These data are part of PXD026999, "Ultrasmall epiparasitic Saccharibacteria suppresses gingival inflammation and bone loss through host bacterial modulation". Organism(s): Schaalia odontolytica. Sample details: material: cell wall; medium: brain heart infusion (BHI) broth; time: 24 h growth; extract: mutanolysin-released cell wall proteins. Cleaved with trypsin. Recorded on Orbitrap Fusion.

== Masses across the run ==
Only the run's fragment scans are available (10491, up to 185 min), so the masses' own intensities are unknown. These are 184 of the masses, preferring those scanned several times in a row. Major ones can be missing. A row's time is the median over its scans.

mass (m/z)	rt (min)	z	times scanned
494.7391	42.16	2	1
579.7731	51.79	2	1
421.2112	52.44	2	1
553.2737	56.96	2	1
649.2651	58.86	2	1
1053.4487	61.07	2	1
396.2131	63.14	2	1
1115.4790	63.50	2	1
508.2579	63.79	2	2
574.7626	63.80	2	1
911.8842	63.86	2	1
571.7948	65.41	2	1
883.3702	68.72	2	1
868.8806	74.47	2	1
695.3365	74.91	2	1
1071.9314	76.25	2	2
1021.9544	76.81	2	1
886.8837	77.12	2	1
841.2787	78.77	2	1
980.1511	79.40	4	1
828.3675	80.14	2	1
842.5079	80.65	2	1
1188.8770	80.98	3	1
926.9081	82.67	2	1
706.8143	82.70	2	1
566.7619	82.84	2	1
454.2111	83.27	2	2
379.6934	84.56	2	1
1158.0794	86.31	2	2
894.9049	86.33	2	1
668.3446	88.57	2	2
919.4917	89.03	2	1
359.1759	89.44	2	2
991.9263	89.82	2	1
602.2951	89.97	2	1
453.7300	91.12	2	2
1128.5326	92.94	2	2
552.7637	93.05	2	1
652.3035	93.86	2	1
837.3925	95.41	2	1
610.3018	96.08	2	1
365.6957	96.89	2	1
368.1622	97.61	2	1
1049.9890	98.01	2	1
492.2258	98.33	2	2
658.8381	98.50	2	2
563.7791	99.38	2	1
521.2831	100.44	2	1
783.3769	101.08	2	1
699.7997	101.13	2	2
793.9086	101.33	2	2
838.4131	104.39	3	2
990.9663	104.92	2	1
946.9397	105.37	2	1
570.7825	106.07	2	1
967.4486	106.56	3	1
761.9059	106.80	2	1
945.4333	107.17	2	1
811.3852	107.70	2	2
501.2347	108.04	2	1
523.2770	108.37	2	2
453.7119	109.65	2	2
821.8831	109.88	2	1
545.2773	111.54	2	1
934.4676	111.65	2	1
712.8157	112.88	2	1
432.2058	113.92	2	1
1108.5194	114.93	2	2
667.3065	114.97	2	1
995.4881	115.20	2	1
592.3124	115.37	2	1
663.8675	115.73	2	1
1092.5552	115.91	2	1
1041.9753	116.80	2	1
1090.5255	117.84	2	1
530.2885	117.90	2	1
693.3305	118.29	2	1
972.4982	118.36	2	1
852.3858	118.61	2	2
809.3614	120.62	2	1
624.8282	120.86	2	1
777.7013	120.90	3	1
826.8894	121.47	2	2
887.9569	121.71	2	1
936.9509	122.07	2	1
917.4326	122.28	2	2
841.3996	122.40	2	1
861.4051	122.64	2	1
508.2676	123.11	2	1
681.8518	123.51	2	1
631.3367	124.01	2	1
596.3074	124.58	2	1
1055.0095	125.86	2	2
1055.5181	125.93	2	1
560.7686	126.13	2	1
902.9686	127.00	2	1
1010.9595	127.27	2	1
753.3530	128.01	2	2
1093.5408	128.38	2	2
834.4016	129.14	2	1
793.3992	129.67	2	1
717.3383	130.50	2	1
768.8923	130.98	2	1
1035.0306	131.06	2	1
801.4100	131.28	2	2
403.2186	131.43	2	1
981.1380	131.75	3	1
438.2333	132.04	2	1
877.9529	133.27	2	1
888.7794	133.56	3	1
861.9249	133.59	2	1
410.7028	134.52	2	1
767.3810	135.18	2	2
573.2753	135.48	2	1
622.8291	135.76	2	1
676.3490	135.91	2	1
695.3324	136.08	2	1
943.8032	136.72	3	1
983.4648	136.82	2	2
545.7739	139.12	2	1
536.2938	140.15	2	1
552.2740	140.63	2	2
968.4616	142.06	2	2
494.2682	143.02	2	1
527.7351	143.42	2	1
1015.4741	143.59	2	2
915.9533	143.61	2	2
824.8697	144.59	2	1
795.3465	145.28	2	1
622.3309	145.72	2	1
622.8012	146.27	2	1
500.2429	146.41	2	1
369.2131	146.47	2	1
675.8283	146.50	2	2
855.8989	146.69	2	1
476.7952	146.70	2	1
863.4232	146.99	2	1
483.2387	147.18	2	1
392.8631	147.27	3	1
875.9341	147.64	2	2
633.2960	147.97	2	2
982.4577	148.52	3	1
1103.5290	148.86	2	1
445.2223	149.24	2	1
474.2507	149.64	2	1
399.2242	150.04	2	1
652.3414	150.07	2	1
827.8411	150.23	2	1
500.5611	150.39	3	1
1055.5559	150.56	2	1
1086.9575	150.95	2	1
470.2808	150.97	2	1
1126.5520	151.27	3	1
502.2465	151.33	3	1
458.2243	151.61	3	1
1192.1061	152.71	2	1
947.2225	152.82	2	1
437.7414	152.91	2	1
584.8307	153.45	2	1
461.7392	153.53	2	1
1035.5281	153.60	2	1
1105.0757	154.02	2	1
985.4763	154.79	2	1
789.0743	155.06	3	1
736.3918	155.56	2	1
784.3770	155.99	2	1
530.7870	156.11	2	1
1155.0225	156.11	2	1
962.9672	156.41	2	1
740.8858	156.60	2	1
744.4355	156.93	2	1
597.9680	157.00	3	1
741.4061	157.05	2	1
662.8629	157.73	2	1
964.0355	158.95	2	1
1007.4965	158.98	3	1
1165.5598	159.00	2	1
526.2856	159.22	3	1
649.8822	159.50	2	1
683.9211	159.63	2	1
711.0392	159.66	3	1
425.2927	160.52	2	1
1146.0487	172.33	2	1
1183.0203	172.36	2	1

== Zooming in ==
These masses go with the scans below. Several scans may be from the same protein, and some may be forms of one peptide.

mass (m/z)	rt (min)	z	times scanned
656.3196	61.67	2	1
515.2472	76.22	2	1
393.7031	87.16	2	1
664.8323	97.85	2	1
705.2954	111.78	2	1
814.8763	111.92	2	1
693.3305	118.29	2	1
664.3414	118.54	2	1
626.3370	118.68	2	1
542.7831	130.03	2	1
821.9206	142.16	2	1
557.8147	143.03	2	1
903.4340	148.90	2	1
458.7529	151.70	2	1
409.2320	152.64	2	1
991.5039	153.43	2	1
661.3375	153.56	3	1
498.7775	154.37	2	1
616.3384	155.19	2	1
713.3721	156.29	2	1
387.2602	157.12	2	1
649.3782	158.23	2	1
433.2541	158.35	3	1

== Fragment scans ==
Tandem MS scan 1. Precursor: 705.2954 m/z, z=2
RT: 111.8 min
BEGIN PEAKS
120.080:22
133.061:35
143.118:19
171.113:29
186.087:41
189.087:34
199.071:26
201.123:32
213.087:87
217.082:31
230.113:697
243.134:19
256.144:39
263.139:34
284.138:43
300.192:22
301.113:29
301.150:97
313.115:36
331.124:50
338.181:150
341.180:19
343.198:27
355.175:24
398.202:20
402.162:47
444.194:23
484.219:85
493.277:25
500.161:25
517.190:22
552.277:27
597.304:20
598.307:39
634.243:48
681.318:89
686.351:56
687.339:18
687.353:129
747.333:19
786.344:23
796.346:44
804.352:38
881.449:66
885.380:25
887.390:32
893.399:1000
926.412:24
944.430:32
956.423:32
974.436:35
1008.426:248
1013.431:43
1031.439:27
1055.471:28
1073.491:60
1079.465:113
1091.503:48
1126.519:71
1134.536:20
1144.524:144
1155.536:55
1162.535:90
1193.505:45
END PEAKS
Suggested sequence: DTNADPDEVDYR
Probability correct: 99%
Protein: Small ribosomal subunit protein uS2 (rpsB, A0A0V8RT35)
Peak assignments:
893.399 y7
1008.426 y8
338.181 y2
1079.465 y9
681.318 y5
213.087 int DP
331.124 b3
402.162 b4
1193.505 y10
796.346 y6
186.087 int NA
313.115 b3-18
189.087 a2
217.082 b2
301.113 int NAD
552.277 y4
199.071 b2-18
500.161 b5-17
517.190 b5

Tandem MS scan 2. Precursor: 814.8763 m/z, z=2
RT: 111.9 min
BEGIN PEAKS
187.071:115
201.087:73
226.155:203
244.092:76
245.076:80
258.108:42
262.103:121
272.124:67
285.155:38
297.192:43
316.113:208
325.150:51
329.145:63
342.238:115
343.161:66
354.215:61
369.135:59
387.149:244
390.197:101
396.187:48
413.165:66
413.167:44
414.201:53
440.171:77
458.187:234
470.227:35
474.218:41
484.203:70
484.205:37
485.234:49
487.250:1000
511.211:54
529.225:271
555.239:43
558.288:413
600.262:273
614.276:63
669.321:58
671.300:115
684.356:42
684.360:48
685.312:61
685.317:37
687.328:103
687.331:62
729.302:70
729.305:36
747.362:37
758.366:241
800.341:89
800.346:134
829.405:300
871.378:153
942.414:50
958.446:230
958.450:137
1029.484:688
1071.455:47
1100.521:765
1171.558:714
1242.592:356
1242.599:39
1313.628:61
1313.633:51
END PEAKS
Suggested sequence: ADEAAAAAEAAEAPKQD
Probability correct: 99%
Protein: Small ribosomal subunit protein uS2 (rpsB, A0A0V8RT35)
Peak assignments:
487.250 y4
1100.521 y11
1171.558 y12
1029.484 y10
558.288 y5
829.405 y8
600.262 b7
529.225 b6
387.149 b4
758.366 y7
458.187 b5
958.446 y9
316.113 b3
226.155 int PK
871.378 b10
262.103 y2
187.071 b2
671.300 b8
390.197 y3
800.341 b9
245.076 y2-17
244.092 y2-18
201.087 int EA
272.124 int EAA
343.161 int EAAA
687.331 y6
354.215 int PKQ
669.321 y6-18
511.211 b6-18
1313.633 y14
942.414 b11
1071.455 b12
297.192 int APK
1242.599 y13
285.155 int AAAA
470.227 y4-17

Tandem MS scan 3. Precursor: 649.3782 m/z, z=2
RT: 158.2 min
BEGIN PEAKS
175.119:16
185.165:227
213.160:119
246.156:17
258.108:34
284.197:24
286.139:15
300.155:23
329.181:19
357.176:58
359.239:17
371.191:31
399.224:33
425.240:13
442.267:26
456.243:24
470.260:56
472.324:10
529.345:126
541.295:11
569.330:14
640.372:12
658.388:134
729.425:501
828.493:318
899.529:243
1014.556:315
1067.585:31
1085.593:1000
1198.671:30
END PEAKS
Suggested sequence: VIADAVAEGLIAR
Probability correct: 60%
Runners-up: VIADAVAEGLLAR, probability 40%
These differ only by I and L, which have the same mass.
Protein: Small ribosomal subunit protein uS2 (rpsB, A0A0V8RT35)
Peak assignments (first sequence):
1085.593 y11
729.425 y7
828.493 y8
1014.556 y10
899.529 y9
185.165 a2
658.388 y6
529.345 y5
213.160 b2
357.176 int ADAV
470.260 b5
258.108 int ADA
399.224 b4
1067.585 y11-18
371.191 int IADA
1198.671 y12
442.267 a5
284.197 b3
300.155 int IAD
246.156 y2
359.239 y3
175.119 y1
286.139 int DAV
569.330 b6
472.324 y4

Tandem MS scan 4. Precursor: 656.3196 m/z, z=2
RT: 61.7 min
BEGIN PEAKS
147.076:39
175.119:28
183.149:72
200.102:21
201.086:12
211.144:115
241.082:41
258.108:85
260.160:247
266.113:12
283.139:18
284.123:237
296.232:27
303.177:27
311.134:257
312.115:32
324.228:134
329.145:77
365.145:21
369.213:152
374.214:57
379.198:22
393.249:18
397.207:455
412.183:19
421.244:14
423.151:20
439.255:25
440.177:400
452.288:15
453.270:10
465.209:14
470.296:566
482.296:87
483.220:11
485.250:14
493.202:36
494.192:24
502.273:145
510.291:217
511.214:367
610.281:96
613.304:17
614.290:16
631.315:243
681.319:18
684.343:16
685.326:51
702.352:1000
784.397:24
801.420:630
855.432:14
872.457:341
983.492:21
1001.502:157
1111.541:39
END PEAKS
Suggested sequence: [-17.0265]-QAQEAVAEQAQR
Probability correct: 99%
Protein: Small ribosomal subunit protein uS2 (rpsB, A0A0V8RT35)
Peak assignments:
702.352 y6
801.420 y7
440.177 b4
511.214 b5
872.457 y8
311.134 b3
631.315 y5
1001.502 y9
502.273 y4
610.281 b6
258.108 int QE
329.145 int AQE
374.214 y3
685.326 y6-17
1111.541 y10-18
493.202 b5-18
175.119 y1
303.177 y2
494.192 b5-17
784.397 y7-17
983.492 y9-18
200.102 int AQ
423.151 b4-17
412.183 a4
283.139 a3
681.319 b7
613.304 y5-18
684.343 y6-18
614.290 y5-17
485.250 y4-17
855.432 y8-17
201.086 int EA
483.220 a5

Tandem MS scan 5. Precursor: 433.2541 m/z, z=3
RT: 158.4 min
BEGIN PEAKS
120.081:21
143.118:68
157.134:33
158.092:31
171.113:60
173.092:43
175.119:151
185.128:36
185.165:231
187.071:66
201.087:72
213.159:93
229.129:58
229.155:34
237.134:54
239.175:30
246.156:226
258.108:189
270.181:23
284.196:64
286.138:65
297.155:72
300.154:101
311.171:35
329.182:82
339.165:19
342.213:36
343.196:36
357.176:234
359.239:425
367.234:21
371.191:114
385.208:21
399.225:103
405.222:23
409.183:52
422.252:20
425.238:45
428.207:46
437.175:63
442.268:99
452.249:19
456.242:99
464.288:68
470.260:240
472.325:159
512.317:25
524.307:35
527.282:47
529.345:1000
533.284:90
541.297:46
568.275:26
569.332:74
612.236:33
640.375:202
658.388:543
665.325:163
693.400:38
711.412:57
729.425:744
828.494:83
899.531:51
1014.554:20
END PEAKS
Suggested sequence: VIADAVAEGLIAR
Probability correct: 60%
Runners-up: VIADAVAEGLLAR, probability 40%
These differ only by I and L, which have the same mass.
Protein: Small ribosomal subunit protein uS2 (rpsB, A0A0V8RT35)
Peak assignments (first sequence):
529.345 y5
729.425 y7
658.388 y6
359.239 y3
470.260 b5
357.176 int ADAV
185.165 a2
246.156 y2
258.108 int ADA
472.325 y4
175.119 y1
371.191 int IADA
399.225 b4
300.154 int IAD
442.268 a5
213.159 b2
828.494 y8
569.332 b6
201.087 int AE
143.118 int AV-28
187.071 int AD
286.138 int DAV
284.196 b3
171.113 int AV
229.129 y2-17
711.412 y7-18
899.531 y9
173.092 int AE-28
342.213 y3-17
185.128 int IA
157.134 int IA-28
158.092 y1-17
512.317 y5-17
1014.554 y10
452.249 b5-18

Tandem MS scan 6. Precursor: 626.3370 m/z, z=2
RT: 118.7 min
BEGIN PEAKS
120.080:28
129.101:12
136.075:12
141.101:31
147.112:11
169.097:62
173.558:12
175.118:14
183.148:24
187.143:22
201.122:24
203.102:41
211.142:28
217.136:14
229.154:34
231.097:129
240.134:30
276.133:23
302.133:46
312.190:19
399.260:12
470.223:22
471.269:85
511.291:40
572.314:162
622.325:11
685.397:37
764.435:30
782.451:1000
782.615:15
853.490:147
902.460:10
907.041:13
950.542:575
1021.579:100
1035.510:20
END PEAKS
Suggested sequence: TEAPAPITPAQR
Probability correct: 99%
Protein: Aspartate--tRNA(Asp/Asn) ligase (aspS, A0A2X0VFB9)
Peak assignments:
782.451 y7
950.542 y9
572.314 y5
853.490 y8
231.097 b2
1021.579 y10
471.269 y4
169.097 int AP
302.133 b3
203.102 a2
511.291 y10(2+)
685.397 y6
141.101 int AP-28
764.435 y7-18
240.134 int APA
211.142 int PI
183.148 int PI-28
470.223 b5
312.190 int PIT
175.118 y1

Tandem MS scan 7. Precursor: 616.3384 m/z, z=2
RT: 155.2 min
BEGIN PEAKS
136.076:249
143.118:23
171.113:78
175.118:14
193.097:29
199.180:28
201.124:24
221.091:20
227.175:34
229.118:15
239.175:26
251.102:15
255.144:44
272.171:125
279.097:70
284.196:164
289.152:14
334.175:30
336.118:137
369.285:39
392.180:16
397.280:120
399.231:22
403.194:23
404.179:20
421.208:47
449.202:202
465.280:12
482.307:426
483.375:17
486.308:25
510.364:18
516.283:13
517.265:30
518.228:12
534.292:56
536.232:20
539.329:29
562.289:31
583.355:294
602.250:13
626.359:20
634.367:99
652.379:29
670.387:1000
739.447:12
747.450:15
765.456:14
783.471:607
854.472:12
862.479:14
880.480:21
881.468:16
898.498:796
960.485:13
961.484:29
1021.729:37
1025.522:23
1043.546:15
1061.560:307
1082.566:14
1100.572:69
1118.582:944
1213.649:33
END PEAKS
Suggested sequence: IGYDLSTPIPR
Probability correct: 99%
Protein: Aspartate--tRNA(Asp/Asn) ligase (aspS, A0A2X0VFB9)
Peak assignments:
670.387 y6
1118.582 y10
898.498 y8
783.471 y7
482.307 y4
1061.560 y9
583.355 y5
136.076 imm. Y
449.202 b4
336.118 int GYD
272.171 y2
171.113 b2
279.097 int YD
1100.572 y10-18
534.292 a5
421.208 a4
255.144 y2-17
562.289 b5
334.175 b3
652.379 y6-18
193.097 int GY-28
201.124 int LS
143.118 a2
880.480 y8-18
221.091 int GY
881.468 y8-17
392.180 int YDL
251.102 int YD-28
1043.546 y9-18
229.118 int DL
175.118 y1
765.456 y7-18
465.280 y4-17

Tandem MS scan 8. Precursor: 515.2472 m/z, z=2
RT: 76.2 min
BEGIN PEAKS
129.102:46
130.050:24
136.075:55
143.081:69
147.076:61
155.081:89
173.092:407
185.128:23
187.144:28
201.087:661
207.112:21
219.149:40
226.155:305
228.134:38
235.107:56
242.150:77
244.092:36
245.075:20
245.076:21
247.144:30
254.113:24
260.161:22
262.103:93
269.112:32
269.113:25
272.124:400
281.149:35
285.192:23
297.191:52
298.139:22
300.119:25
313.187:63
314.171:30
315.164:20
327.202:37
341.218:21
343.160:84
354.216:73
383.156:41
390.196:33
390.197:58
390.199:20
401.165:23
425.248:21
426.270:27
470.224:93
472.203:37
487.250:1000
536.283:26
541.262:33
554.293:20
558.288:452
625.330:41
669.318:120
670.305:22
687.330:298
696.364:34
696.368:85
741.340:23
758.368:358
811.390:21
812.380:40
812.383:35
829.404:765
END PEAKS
Relative to scan 2, the neutral mass is about 599.26 Da lighter. Recurring here: that scan's y2, y3, y4, y5, y6, y7 and y8. Shifted by that mass: that scan's b9 to 201.087 (b2 here), b10 to 272.124 (b3 here), b11 to 343.160 (b4 here), b12 to 472.203 (b5 here).
Suggested sequence: AEAAEAPKQD
Probability correct: 99%
Protein: Small ribosomal subunit protein uS2 (rpsB, A0A0V8RT35)
Peak assignments:
487.250 y4
829.404 y8
201.087 b2
558.288 y5
173.092 a2
272.124 b3
758.368 y7
226.155 int PK
687.330 y6
669.318 y6-18
262.103 y2
470.224 y4-17
343.160 b4
354.216 int PKQ
143.081 int AA
297.191 int APK
812.380 y8-17
472.203 b5
244.092 y2-18
541.262 y5-17
254.113 b3-18
401.165 int EAAE
741.340 y7-17
670.305 y6-17
298.139 int EAP
245.076 y2-17
425.248 int APKQ
811.390 y8-18
315.164 a4
390.199 y3

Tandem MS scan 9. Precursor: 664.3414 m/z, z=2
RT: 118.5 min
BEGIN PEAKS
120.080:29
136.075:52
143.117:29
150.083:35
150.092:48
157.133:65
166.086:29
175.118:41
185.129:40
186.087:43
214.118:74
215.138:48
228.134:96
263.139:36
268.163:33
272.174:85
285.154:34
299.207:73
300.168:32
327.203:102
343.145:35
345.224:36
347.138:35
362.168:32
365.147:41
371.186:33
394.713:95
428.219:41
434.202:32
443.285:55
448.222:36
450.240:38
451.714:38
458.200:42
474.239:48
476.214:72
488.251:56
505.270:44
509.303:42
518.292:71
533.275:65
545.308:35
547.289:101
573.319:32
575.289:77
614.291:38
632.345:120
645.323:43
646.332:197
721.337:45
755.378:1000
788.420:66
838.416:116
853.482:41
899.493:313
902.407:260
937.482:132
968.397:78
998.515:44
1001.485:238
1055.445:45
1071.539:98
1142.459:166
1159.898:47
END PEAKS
Suggested sequence: VGAVVM[+15.9949]PGGGSQPR
Probability correct: 75%
Protein: Aspartate--tRNA(Asp/Asn) ligase (aspS, A0A2X0VFB9), if the peptide is right
Peak assignments:
755.378 y8
902.407 y9
1001.485 y10
937.482 y10-64
632.345 p-64(2+)
838.416 y9-64
327.203 b4
228.134 b3
272.174 y2
299.207 a4
175.118 y1
451.714 y9(2+)

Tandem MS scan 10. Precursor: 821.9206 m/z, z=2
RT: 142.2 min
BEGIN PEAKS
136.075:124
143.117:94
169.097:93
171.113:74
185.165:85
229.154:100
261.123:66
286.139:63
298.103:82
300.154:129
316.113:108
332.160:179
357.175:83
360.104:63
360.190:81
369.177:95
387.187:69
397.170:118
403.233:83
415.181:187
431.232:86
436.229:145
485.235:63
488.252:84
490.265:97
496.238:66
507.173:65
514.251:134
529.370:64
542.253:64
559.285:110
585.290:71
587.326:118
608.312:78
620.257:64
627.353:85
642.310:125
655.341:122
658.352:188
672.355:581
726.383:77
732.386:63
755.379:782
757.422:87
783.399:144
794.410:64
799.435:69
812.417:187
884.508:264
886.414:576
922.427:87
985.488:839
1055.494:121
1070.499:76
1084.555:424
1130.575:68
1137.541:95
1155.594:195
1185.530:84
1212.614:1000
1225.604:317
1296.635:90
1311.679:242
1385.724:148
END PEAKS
Suggested sequence: APYVGAVVMPGGGSQPR
Probability correct: 99%
Protein: Aspartate--tRNA(Asp/Asn) ligase (aspS, A0A2X0VFB9)
Peak assignments:
1212.614 y13
985.488 y10
755.379 y8
886.414 y9
1084.555 y11
1225.604 b14-18
1311.679 y14
1155.594 y12
658.352 b7
332.160 b3
136.075 imm. Y
559.285 b6
143.117 int AV-28
169.097 b2
757.422 b8
431.232 b4
488.252 b5
403.233 a4
360.190 int PYV
171.113 int AV
261.123 int PY

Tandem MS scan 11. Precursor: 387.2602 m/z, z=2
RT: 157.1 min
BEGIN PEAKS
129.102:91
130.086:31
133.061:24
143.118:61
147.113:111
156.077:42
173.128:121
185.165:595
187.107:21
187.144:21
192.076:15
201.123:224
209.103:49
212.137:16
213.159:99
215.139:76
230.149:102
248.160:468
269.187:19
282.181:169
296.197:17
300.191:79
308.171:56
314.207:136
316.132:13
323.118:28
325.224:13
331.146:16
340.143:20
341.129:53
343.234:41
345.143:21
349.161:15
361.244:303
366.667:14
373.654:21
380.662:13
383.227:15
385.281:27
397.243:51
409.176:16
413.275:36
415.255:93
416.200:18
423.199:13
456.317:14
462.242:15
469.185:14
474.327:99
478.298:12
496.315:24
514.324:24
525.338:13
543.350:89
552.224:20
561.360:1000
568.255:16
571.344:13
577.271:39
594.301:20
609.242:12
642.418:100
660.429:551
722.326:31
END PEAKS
Suggested sequence: IVSLLTK
Probability correct: 99%
Protein: Aspartate--tRNA(Asp/Asn) ligase (aspS, A0A2X0VFB9)
Peak assignments:
561.360 y5
185.165 a2
660.429 y6
248.160 y2
361.244 y3
201.123 int SL
282.181 b3-18
314.207 int SLL
173.128 int SL-28
147.113 y1
230.149 y2-18
642.418 y6-18
474.327 y4
213.159 b2
415.255 int SLLT
129.102 y1-18
543.350 y5-18
300.191 b3
215.139 int LT
343.234 y3-18
413.275 b4
130.086 y1-17
385.281 a4
187.144 int LT-28
187.107 int VS
296.197 int SLL-18
456.317 y4-18

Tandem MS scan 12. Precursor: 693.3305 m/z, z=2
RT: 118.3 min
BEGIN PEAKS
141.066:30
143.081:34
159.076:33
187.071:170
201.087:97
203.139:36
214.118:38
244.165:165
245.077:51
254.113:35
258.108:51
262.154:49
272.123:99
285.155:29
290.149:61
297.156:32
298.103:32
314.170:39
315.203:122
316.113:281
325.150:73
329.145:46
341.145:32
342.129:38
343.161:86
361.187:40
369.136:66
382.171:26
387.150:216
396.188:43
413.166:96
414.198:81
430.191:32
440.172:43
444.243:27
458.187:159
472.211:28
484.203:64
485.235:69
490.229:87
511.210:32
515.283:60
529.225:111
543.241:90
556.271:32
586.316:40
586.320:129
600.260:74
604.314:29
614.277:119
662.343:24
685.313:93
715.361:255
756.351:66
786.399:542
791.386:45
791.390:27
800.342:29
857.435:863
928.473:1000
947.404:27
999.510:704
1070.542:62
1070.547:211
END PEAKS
Against scan 2, the neutral mass is about 243.09 Da lighter. Recurring here: scan 2's b2, b3, b4, b5, b6, b7 and b9. Moved by the same mass: scan 2's y4 to 244.165 (y2 here), y5 to 315.203 (y3 here), y6 to 444.243 (y4 here), y7 to 515.283 (y5 here), y8 to 586.320 (y6 here).
Suggested sequence: ADEAAAAAEAAEAPK
Probability correct: 99%
Protein: Small ribosomal subunit protein uS2 (rpsB, A0A0V8RT35)
Peak assignments:
928.473 y10
857.435 y9
999.510 y11
786.399 y8
316.113 b3
715.361 y7
387.150 b4
1070.547 y12
187.071 b2
244.165 y2
458.187 b5
586.320 y6
315.203 y3
529.225 b6
272.123 int EAA
201.087 int EA
343.161 int EAAA
600.260 b7
515.283 y5
245.077 int DE
440.172 b5-18
214.118 int AAA
254.113 int EAA-18
143.081 int AA
159.076 a2
511.210 b6-18
298.103 b3-18
430.191 a5
800.342 b9
285.155 int AAAA
444.243 y4

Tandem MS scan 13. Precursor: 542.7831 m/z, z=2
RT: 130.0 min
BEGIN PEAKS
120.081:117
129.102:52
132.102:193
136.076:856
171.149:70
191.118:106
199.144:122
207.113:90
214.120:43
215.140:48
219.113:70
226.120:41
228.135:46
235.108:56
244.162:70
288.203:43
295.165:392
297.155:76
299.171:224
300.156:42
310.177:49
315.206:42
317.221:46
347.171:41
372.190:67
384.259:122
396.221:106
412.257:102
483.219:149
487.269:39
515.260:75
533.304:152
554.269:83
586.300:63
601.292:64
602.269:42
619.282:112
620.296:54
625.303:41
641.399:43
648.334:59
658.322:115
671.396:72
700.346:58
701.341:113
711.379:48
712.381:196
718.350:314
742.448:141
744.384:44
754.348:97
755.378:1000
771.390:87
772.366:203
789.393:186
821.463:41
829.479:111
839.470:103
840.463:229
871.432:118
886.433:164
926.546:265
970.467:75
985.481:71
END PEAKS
Against scan 10, this peptide measures about 558.28 Da lighter. The peaks in common include that scan's y8, y9 and y10. Shifted by that mass: that scan's b8 to 199.144 (b2 here).
Suggested sequence: VVMPGGGSQPR
Probability correct: 99%
Protein: Aspartate--tRNA(Asp/Asn) ligase (aspS, A0A2X0VFB9)
Peak assignments:
755.378 y8
886.433 y9
199.144 b2
658.322 y7
985.481 y10
171.149 a2
487.269 y4

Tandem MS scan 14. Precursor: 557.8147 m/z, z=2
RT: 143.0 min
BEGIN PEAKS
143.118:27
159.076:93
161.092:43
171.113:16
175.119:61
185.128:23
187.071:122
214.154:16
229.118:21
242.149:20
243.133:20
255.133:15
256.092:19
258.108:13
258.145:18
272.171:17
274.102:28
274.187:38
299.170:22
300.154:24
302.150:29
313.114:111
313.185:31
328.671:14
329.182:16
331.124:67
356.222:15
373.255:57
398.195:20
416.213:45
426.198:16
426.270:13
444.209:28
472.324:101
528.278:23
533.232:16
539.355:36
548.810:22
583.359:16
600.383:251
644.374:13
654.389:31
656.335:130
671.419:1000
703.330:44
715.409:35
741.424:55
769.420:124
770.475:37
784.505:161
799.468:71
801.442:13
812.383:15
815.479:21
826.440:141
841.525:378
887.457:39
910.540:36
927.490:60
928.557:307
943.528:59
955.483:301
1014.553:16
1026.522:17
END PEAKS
Suggested sequence: DASGIAQVVVR
Probability correct: 99%
Protein: Aspartate--tRNA(Asp/Asn) ligase (aspS, A0A2X0VFB9)
Peak assignments:
671.419 y6
841.525 y8
928.557 y9
600.383 y5
784.505 y7
187.071 b2
313.114 b4-18
472.324 y4
159.076 a2
331.124 b4
175.119 y1
373.255 y3
416.213 a5
274.187 y2
910.540 y9-18
654.389 y6-17
313.185 int IAQ
444.209 b5
274.102 b3
143.118 int GI-28
185.128 int IA
548.810 p-18(2+)
299.170 int AQV
242.149 int GIA
256.092 b3-18
258.145 int SGI
426.198 b5-18
171.113 int GI
583.359 y5-17
329.182 int ASGI
426.270 int QVVV

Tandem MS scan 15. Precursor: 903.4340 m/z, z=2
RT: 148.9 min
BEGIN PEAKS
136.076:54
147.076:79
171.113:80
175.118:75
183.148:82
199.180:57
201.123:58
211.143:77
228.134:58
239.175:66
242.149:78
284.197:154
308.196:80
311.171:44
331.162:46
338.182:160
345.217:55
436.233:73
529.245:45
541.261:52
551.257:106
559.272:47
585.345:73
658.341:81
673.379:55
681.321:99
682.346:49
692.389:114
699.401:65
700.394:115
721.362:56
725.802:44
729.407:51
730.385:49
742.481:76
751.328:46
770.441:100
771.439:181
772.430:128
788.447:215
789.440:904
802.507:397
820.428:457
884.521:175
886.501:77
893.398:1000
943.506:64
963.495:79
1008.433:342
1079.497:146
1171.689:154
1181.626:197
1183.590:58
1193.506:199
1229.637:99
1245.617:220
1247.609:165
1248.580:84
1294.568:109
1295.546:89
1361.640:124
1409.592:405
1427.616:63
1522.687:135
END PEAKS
Compared with scan 1, this peptide measures about 396.28 Da heavier. Recurring here: that scan's y2, y5, y7, y8 and y10.
Suggested sequence: VAILDTNADPDEVDYR
Probability correct: 99%
Protein: Small ribosomal subunit protein uS2 (rpsB, A0A0V8RT35)
Peak assignments:
893.398 y7
1409.592 y12
1008.433 y8
1193.506 y10
338.182 y2
284.197 b3
1522.687 y13
1294.568 y11
681.321 y5
171.113 b2
175.118 y1
136.076 imm. Y

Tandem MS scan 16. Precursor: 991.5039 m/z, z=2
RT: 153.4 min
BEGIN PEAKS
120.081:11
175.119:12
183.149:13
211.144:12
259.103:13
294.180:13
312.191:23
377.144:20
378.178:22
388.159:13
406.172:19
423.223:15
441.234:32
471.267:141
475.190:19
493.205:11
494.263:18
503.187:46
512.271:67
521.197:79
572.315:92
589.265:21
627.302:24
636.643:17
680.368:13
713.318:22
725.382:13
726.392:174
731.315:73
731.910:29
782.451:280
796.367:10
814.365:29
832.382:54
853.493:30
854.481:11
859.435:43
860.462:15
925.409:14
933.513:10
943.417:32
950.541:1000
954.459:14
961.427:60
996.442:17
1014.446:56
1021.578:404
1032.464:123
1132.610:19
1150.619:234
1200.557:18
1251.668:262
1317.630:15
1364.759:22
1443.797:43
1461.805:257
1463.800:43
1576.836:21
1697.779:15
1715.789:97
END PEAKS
Compared with scan 6, this peptide measures about 730.33 Da heavier. Recurring here: scan 6's y1, y4, y5, y7, y8, y9 and y10. Shifted by that mass: scan 6's b2 to 961.427 (b10 here), b3 to 1032.464 (b11 here), b5 to 1200.557 (b13 here).
Suggested sequence: SGGGFDPLTEAPAPITPAQR
Probability correct: 99%
Protein: Aspartate--tRNA(Asp/Asn) ligase (aspS, A0A2X0VFB9)
Peak assignments:
950.541 y9
1021.578 y10
782.451 y7
1251.668 y12
1461.805 y14
1150.619 y11
471.267 y4
1032.464 b11
572.315 y5
521.197 b6
512.271 int PLTEA
961.427 b10
1014.446 b11-18
832.382 b9
503.187 b6-18
1443.797 y14-18
441.234 int PLTE
943.417 b10-18
853.493 y8
814.365 b9-18
312.191 int PLT
378.178 a5
1364.759 y13
713.318 b8-18
1576.836 y15
377.144 int GGFD
1132.610 y11-18
406.172 b5
1200.557 b13
294.180 int PLT-18
183.149 int PL-28
388.159 b5-18
259.103 b4
175.119 y1
211.144 int PL
493.205 a6
120.081 imm. F
933.513 y9-17

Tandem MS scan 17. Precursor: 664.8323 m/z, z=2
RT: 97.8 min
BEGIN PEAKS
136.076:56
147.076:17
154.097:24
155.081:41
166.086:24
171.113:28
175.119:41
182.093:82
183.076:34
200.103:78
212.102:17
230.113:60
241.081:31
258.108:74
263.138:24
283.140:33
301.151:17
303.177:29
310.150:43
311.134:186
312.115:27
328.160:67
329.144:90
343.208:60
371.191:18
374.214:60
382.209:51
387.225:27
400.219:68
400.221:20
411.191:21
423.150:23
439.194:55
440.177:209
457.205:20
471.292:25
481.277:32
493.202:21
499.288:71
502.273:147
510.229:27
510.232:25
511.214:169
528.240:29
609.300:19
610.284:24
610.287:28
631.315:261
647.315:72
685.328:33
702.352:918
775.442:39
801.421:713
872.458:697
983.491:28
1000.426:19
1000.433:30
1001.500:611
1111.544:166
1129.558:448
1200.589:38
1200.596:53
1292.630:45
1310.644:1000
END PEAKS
Relative to scan 4, the neutral mass is about 17.03 Da heavier. Shared peaks include scan 4's y2, y3, y4, y5, y6, y7, y8 and y9. Shifted by that mass: that scan's b3 to 328.160, b4 to 457.205, b5 to 528.240.
Suggested sequence: QAQEAVAEQAQR
Probability correct: 99%
Protein: Small ribosomal subunit protein uS2 (rpsB, A0A0V8RT35)
Peak assignments:
702.352 y6
801.421 y7
872.458 y8
1001.500 y9
1129.558 y10
631.315 y5
440.177 b4-17
311.134 b3-17
511.214 b5-17
1111.544 y10-18
502.273 y4
329.144 int AQE
182.093 b2-18
200.103 b2
258.108 int QE
328.160 b3
374.214 y3
230.113 int QE-28
439.194 b4-18
1200.596 y11
310.150 b3-18
175.119 y1
183.076 b2-17
685.328 y6-17
303.177 y2
528.240 b5
983.491 y9-18
171.113 int AV
510.232 b5-18
610.284 b6-17
457.205 b4
609.300 b6-18
371.191 int EAVA

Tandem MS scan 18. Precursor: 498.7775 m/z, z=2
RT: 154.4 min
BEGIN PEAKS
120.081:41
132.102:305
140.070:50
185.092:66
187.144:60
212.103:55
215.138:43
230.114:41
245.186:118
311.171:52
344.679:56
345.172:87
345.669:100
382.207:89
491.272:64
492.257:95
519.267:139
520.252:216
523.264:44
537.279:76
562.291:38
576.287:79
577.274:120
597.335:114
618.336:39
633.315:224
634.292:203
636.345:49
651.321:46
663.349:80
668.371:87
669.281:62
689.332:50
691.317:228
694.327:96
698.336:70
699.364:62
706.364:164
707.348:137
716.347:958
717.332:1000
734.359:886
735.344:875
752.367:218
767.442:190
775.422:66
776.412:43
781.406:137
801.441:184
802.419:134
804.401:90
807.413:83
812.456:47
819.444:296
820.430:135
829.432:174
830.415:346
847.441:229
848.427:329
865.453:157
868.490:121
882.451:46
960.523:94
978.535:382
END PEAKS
Suggested sequence: QTVAHGGTLL
Probability correct: 99%
Protein: Small ribosomal subunit protein uS2 (rpsB, A0A0V8RT35)
Peak assignments:
734.359 b8-18
735.344 b8-17
848.427 b9-17
132.102 y1
847.441 b9-18
633.315 b7-18
752.367 b8
520.252 b5-17
634.292 b7-17
767.442 y8
865.453 b9
519.267 b5-18
868.490 y9
577.274 b6-17
245.186 y2
597.335 y6
382.207 b4-18
668.371 y7
576.287 b6-18
537.279 b5
187.144 int TL-28
212.103 b2-18
311.171 b3-18
651.321 b7
215.138 int TL
230.114 b2

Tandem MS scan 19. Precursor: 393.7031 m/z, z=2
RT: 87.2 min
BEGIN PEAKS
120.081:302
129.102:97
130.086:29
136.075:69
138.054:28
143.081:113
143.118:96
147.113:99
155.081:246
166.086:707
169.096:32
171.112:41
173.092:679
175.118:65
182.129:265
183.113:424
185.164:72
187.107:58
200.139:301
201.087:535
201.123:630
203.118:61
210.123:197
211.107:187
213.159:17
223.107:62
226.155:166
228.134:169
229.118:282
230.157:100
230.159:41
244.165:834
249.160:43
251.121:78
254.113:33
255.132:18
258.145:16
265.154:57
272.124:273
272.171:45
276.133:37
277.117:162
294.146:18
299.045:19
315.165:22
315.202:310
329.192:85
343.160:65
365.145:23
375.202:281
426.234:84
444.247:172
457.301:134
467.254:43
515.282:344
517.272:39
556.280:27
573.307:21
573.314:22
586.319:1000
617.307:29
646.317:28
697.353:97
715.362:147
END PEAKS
Against scan 8, this peptide measures about 243.09 Da lighter. Shared peaks include that scan's b2, b3 and b4. Shifted by that mass: scan 8's y3 to 147.113 (y1 here), y4 to 244.165 (y2 here), y5 to 315.202 (y3 here), y6 to 444.247 (y4 here), y7 to 515.282 (y5 here).
Suggested sequence: AEAAEAPK
Probability correct: 99%
Protein: Small ribosomal subunit protein uS2 (rpsB, A0A0V8RT35)
Peak assignments:
586.319 y6
244.165 y2
173.092 a2
201.087 b2
515.282 y5
315.202 y3
272.124 b3
444.247 y4
226.155 y2-18
715.362 y7
143.081 int AA
147.113 y1
129.102 y1-18
697.353 y7-18
426.234 y4-18
343.160 b4
254.113 b3-18
169.096 int AP
130.086 y1-17
315.165 a4
258.145 y5(2+)

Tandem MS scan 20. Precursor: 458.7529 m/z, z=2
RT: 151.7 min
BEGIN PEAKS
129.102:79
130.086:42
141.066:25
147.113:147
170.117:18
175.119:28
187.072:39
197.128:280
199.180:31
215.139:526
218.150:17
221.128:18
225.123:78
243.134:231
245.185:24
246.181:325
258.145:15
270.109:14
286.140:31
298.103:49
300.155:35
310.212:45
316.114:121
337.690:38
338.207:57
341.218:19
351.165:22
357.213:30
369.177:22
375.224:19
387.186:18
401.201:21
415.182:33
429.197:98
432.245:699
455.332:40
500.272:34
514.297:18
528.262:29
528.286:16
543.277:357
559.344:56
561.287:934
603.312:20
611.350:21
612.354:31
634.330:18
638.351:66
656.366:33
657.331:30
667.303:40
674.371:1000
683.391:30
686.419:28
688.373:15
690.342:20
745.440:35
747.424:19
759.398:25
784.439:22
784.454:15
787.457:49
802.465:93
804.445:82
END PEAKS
Suggested sequence: ELLEGEVK
Probability correct: 99%
Protein: Small ribosomal subunit protein uS2 (rpsB, A0A0V8RT35)
Peak assignments:
674.371 y6
561.287 y5
432.245 y4
215.139 a2
543.277 y5-18
246.181 y2
243.134 b2
147.113 y1
316.114 int EGE
429.197 int LEGE
129.102 y1-18
225.123 b2-18
338.207 b3-18
787.457 y7
298.103 int EGE-18
130.086 y1-17
187.072 int EG
337.690 y6(2+)
300.155 int LEG
415.182 int EGEV
656.366 y6-18
286.140 int GEV
357.213 y3-18
375.224 y3

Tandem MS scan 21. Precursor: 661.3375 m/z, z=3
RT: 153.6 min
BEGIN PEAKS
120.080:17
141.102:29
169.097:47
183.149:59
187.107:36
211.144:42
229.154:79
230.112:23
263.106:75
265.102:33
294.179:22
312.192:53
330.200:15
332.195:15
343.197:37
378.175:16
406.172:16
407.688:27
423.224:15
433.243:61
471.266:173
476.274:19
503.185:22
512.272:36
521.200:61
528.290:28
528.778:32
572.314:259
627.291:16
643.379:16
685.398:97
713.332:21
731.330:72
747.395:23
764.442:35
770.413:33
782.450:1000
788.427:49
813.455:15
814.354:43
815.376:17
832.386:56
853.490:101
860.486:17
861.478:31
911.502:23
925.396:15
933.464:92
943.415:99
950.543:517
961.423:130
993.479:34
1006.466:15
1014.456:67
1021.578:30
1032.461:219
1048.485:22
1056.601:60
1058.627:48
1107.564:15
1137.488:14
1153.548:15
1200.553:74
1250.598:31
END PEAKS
The same neutral mass as scan 16, in a different charge state and at about the same time. Recurring here: that scan's b11, b13, y4, y5, y7, y8, y9 and y10.
Suggested sequence: SGGGFDPLTEAPAPITPAQR
Probability correct: 99%
Protein: Aspartate--tRNA(Asp/Asn) ligase (aspS, A0A2X0VFB9)
Peak assignments:
782.450 y7
950.543 y9
572.314 y5
1032.461 b11
471.266 y4
961.423 b10
853.490 y8
943.415 b10-18
685.398 y6
1200.553 b13
731.330 b8
1014.456 b11-18
521.200 b6
183.149 int PL-28
832.386 b9
312.192 int PLT
169.097 int AP
211.144 int PL
512.272 int PLTEA
764.442 y7-18
1021.578 y10
141.102 int AP-28
294.179 int PLT-18
503.185 b6-18
713.332 b8-18
120.080 imm. F
406.172 b5
378.175 a5

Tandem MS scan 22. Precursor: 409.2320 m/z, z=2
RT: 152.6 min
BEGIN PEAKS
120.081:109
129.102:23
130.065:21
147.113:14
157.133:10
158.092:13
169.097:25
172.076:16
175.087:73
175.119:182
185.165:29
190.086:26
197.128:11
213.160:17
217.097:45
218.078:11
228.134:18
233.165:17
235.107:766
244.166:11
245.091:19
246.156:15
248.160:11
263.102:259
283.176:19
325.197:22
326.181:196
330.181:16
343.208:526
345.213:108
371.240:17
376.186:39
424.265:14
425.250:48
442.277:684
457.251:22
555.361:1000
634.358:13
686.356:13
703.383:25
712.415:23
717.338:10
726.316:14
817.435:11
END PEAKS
Suggested sequence: DFIVPAR
Probability correct: 98%
Protein: Aspartate--tRNA(Asp/Asn) ligase (aspS, A0A2X0VFB9)
Peak assignments:
555.361 y5
235.107 a2
442.277 y4
343.208 y3
263.102 b2
326.181 y3-17
175.119 y1
120.081 imm. F
425.250 y4-17
376.186 b3
185.165 int IV-28
169.097 int PA
325.197 y3-18
245.091 b2-18
213.160 int IV
246.156 y2
424.265 y4-18
158.092 y1-17
197.128 int VP

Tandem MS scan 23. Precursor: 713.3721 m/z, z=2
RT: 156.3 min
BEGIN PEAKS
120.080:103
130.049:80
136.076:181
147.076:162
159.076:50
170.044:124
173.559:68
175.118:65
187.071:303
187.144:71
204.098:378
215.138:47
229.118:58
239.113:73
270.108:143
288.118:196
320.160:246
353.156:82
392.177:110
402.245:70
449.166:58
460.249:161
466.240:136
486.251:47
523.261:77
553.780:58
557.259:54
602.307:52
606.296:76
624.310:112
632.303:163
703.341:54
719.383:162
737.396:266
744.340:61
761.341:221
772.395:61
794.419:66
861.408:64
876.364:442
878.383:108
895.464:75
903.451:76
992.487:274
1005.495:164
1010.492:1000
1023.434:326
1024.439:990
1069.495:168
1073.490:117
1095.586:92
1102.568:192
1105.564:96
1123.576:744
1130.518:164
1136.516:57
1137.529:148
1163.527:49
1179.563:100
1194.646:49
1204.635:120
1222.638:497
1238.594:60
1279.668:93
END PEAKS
Suggested sequence: THNIGTLGTDLVGQ
Probability correct: 99%
Protein: Aspartate--tRNA(Asp/Asn) ligase (aspS, A0A2X0VFB9)
Peak assignments:
1010.492 b10
1123.576 b11
1222.638 b12
204.098 y2
187.071 y2-17
992.487 b10-18
737.396 b7
147.076 y1
719.383 b7-18
466.240 b4
1204.635 b12-18
624.310 b6
1105.564 b11-18
1279.668 b13
1095.586 a11
353.156 b3
130.049 y1-17
523.261 b5
606.296 b6-18
895.464 b9
239.113 b2
187.144 int TL-28
794.419 b8
553.780 b11-17(2+)
229.118 int DL
159.076 int GT
1194.646 a12
215.138 int TL

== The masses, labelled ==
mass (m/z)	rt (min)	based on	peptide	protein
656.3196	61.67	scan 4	[-17.0265]-QAQEAVAEQAQR	rpsB
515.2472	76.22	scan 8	AEAAEAPKQD	rpsB
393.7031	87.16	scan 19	AEAAEAPK	rpsB
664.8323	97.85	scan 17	QAQEAVAEQAQR	rpsB
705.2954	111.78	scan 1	DTNADPDEVDYR	rpsB
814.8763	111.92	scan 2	ADEAAAAAEAAEAPKQD	rpsB
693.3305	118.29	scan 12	ADEAAAAAEAAEAPK	rpsB
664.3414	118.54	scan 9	VGAVVM[+15.9949]PGGGSQPR (uncertain)	aspS, if the peptide is right
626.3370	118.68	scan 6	TEAPAPITPAQR	aspS
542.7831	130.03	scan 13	VVMPGGGSQPR	aspS
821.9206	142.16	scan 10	APYVGAVVMPGGGSQPR	aspS
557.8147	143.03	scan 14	DASGIAQVVVR	aspS
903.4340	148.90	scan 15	VAILDTNADPDEVDYR	rpsB
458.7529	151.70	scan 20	ELLEGEVK	rpsB
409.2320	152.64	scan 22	DFIVPAR	aspS
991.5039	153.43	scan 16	SGGGFDPLTEAPAPITPAQR	aspS
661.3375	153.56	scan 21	SGGGFDPLTEAPAPITPAQR	aspS
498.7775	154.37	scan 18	QTVAHGGTLL	rpsB
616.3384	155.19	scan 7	IGYDLSTPIPR	aspS
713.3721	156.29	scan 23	THNIGTLGTDLVGQ	aspS
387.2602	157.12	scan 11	IVSLLTK	aspS
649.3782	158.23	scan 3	VIADAVAEGLIAR (I or L uncertain)	rpsB
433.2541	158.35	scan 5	VIADAVAEGLIAR (I or L uncertain)	rpsB

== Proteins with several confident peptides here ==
- Scans 1, 2, 3, 4, 5, 8, 12, 15, 17, 18, 19 and 20: 10 peptides of Small ribosomal subunit protein uS2 (rpsB, A0A0V8RT35). These scans cover residues 59-68, 75-86, 185-200, 217-229 and 251-275 of its 275 residues.
- Scans 6, 7, 10, 11, 13, 14, 16, 21, 22 and 23: 9 peptides of Aspartate--tRNA(Asp/Asn) ligase (aspS, A0A2X0VFB9). These scans cover residues 21-34, 58-68, 194-200, 278-288, 328-344, 558-564 and 577-596 of its 618 residues. Scan 9 may belong here too.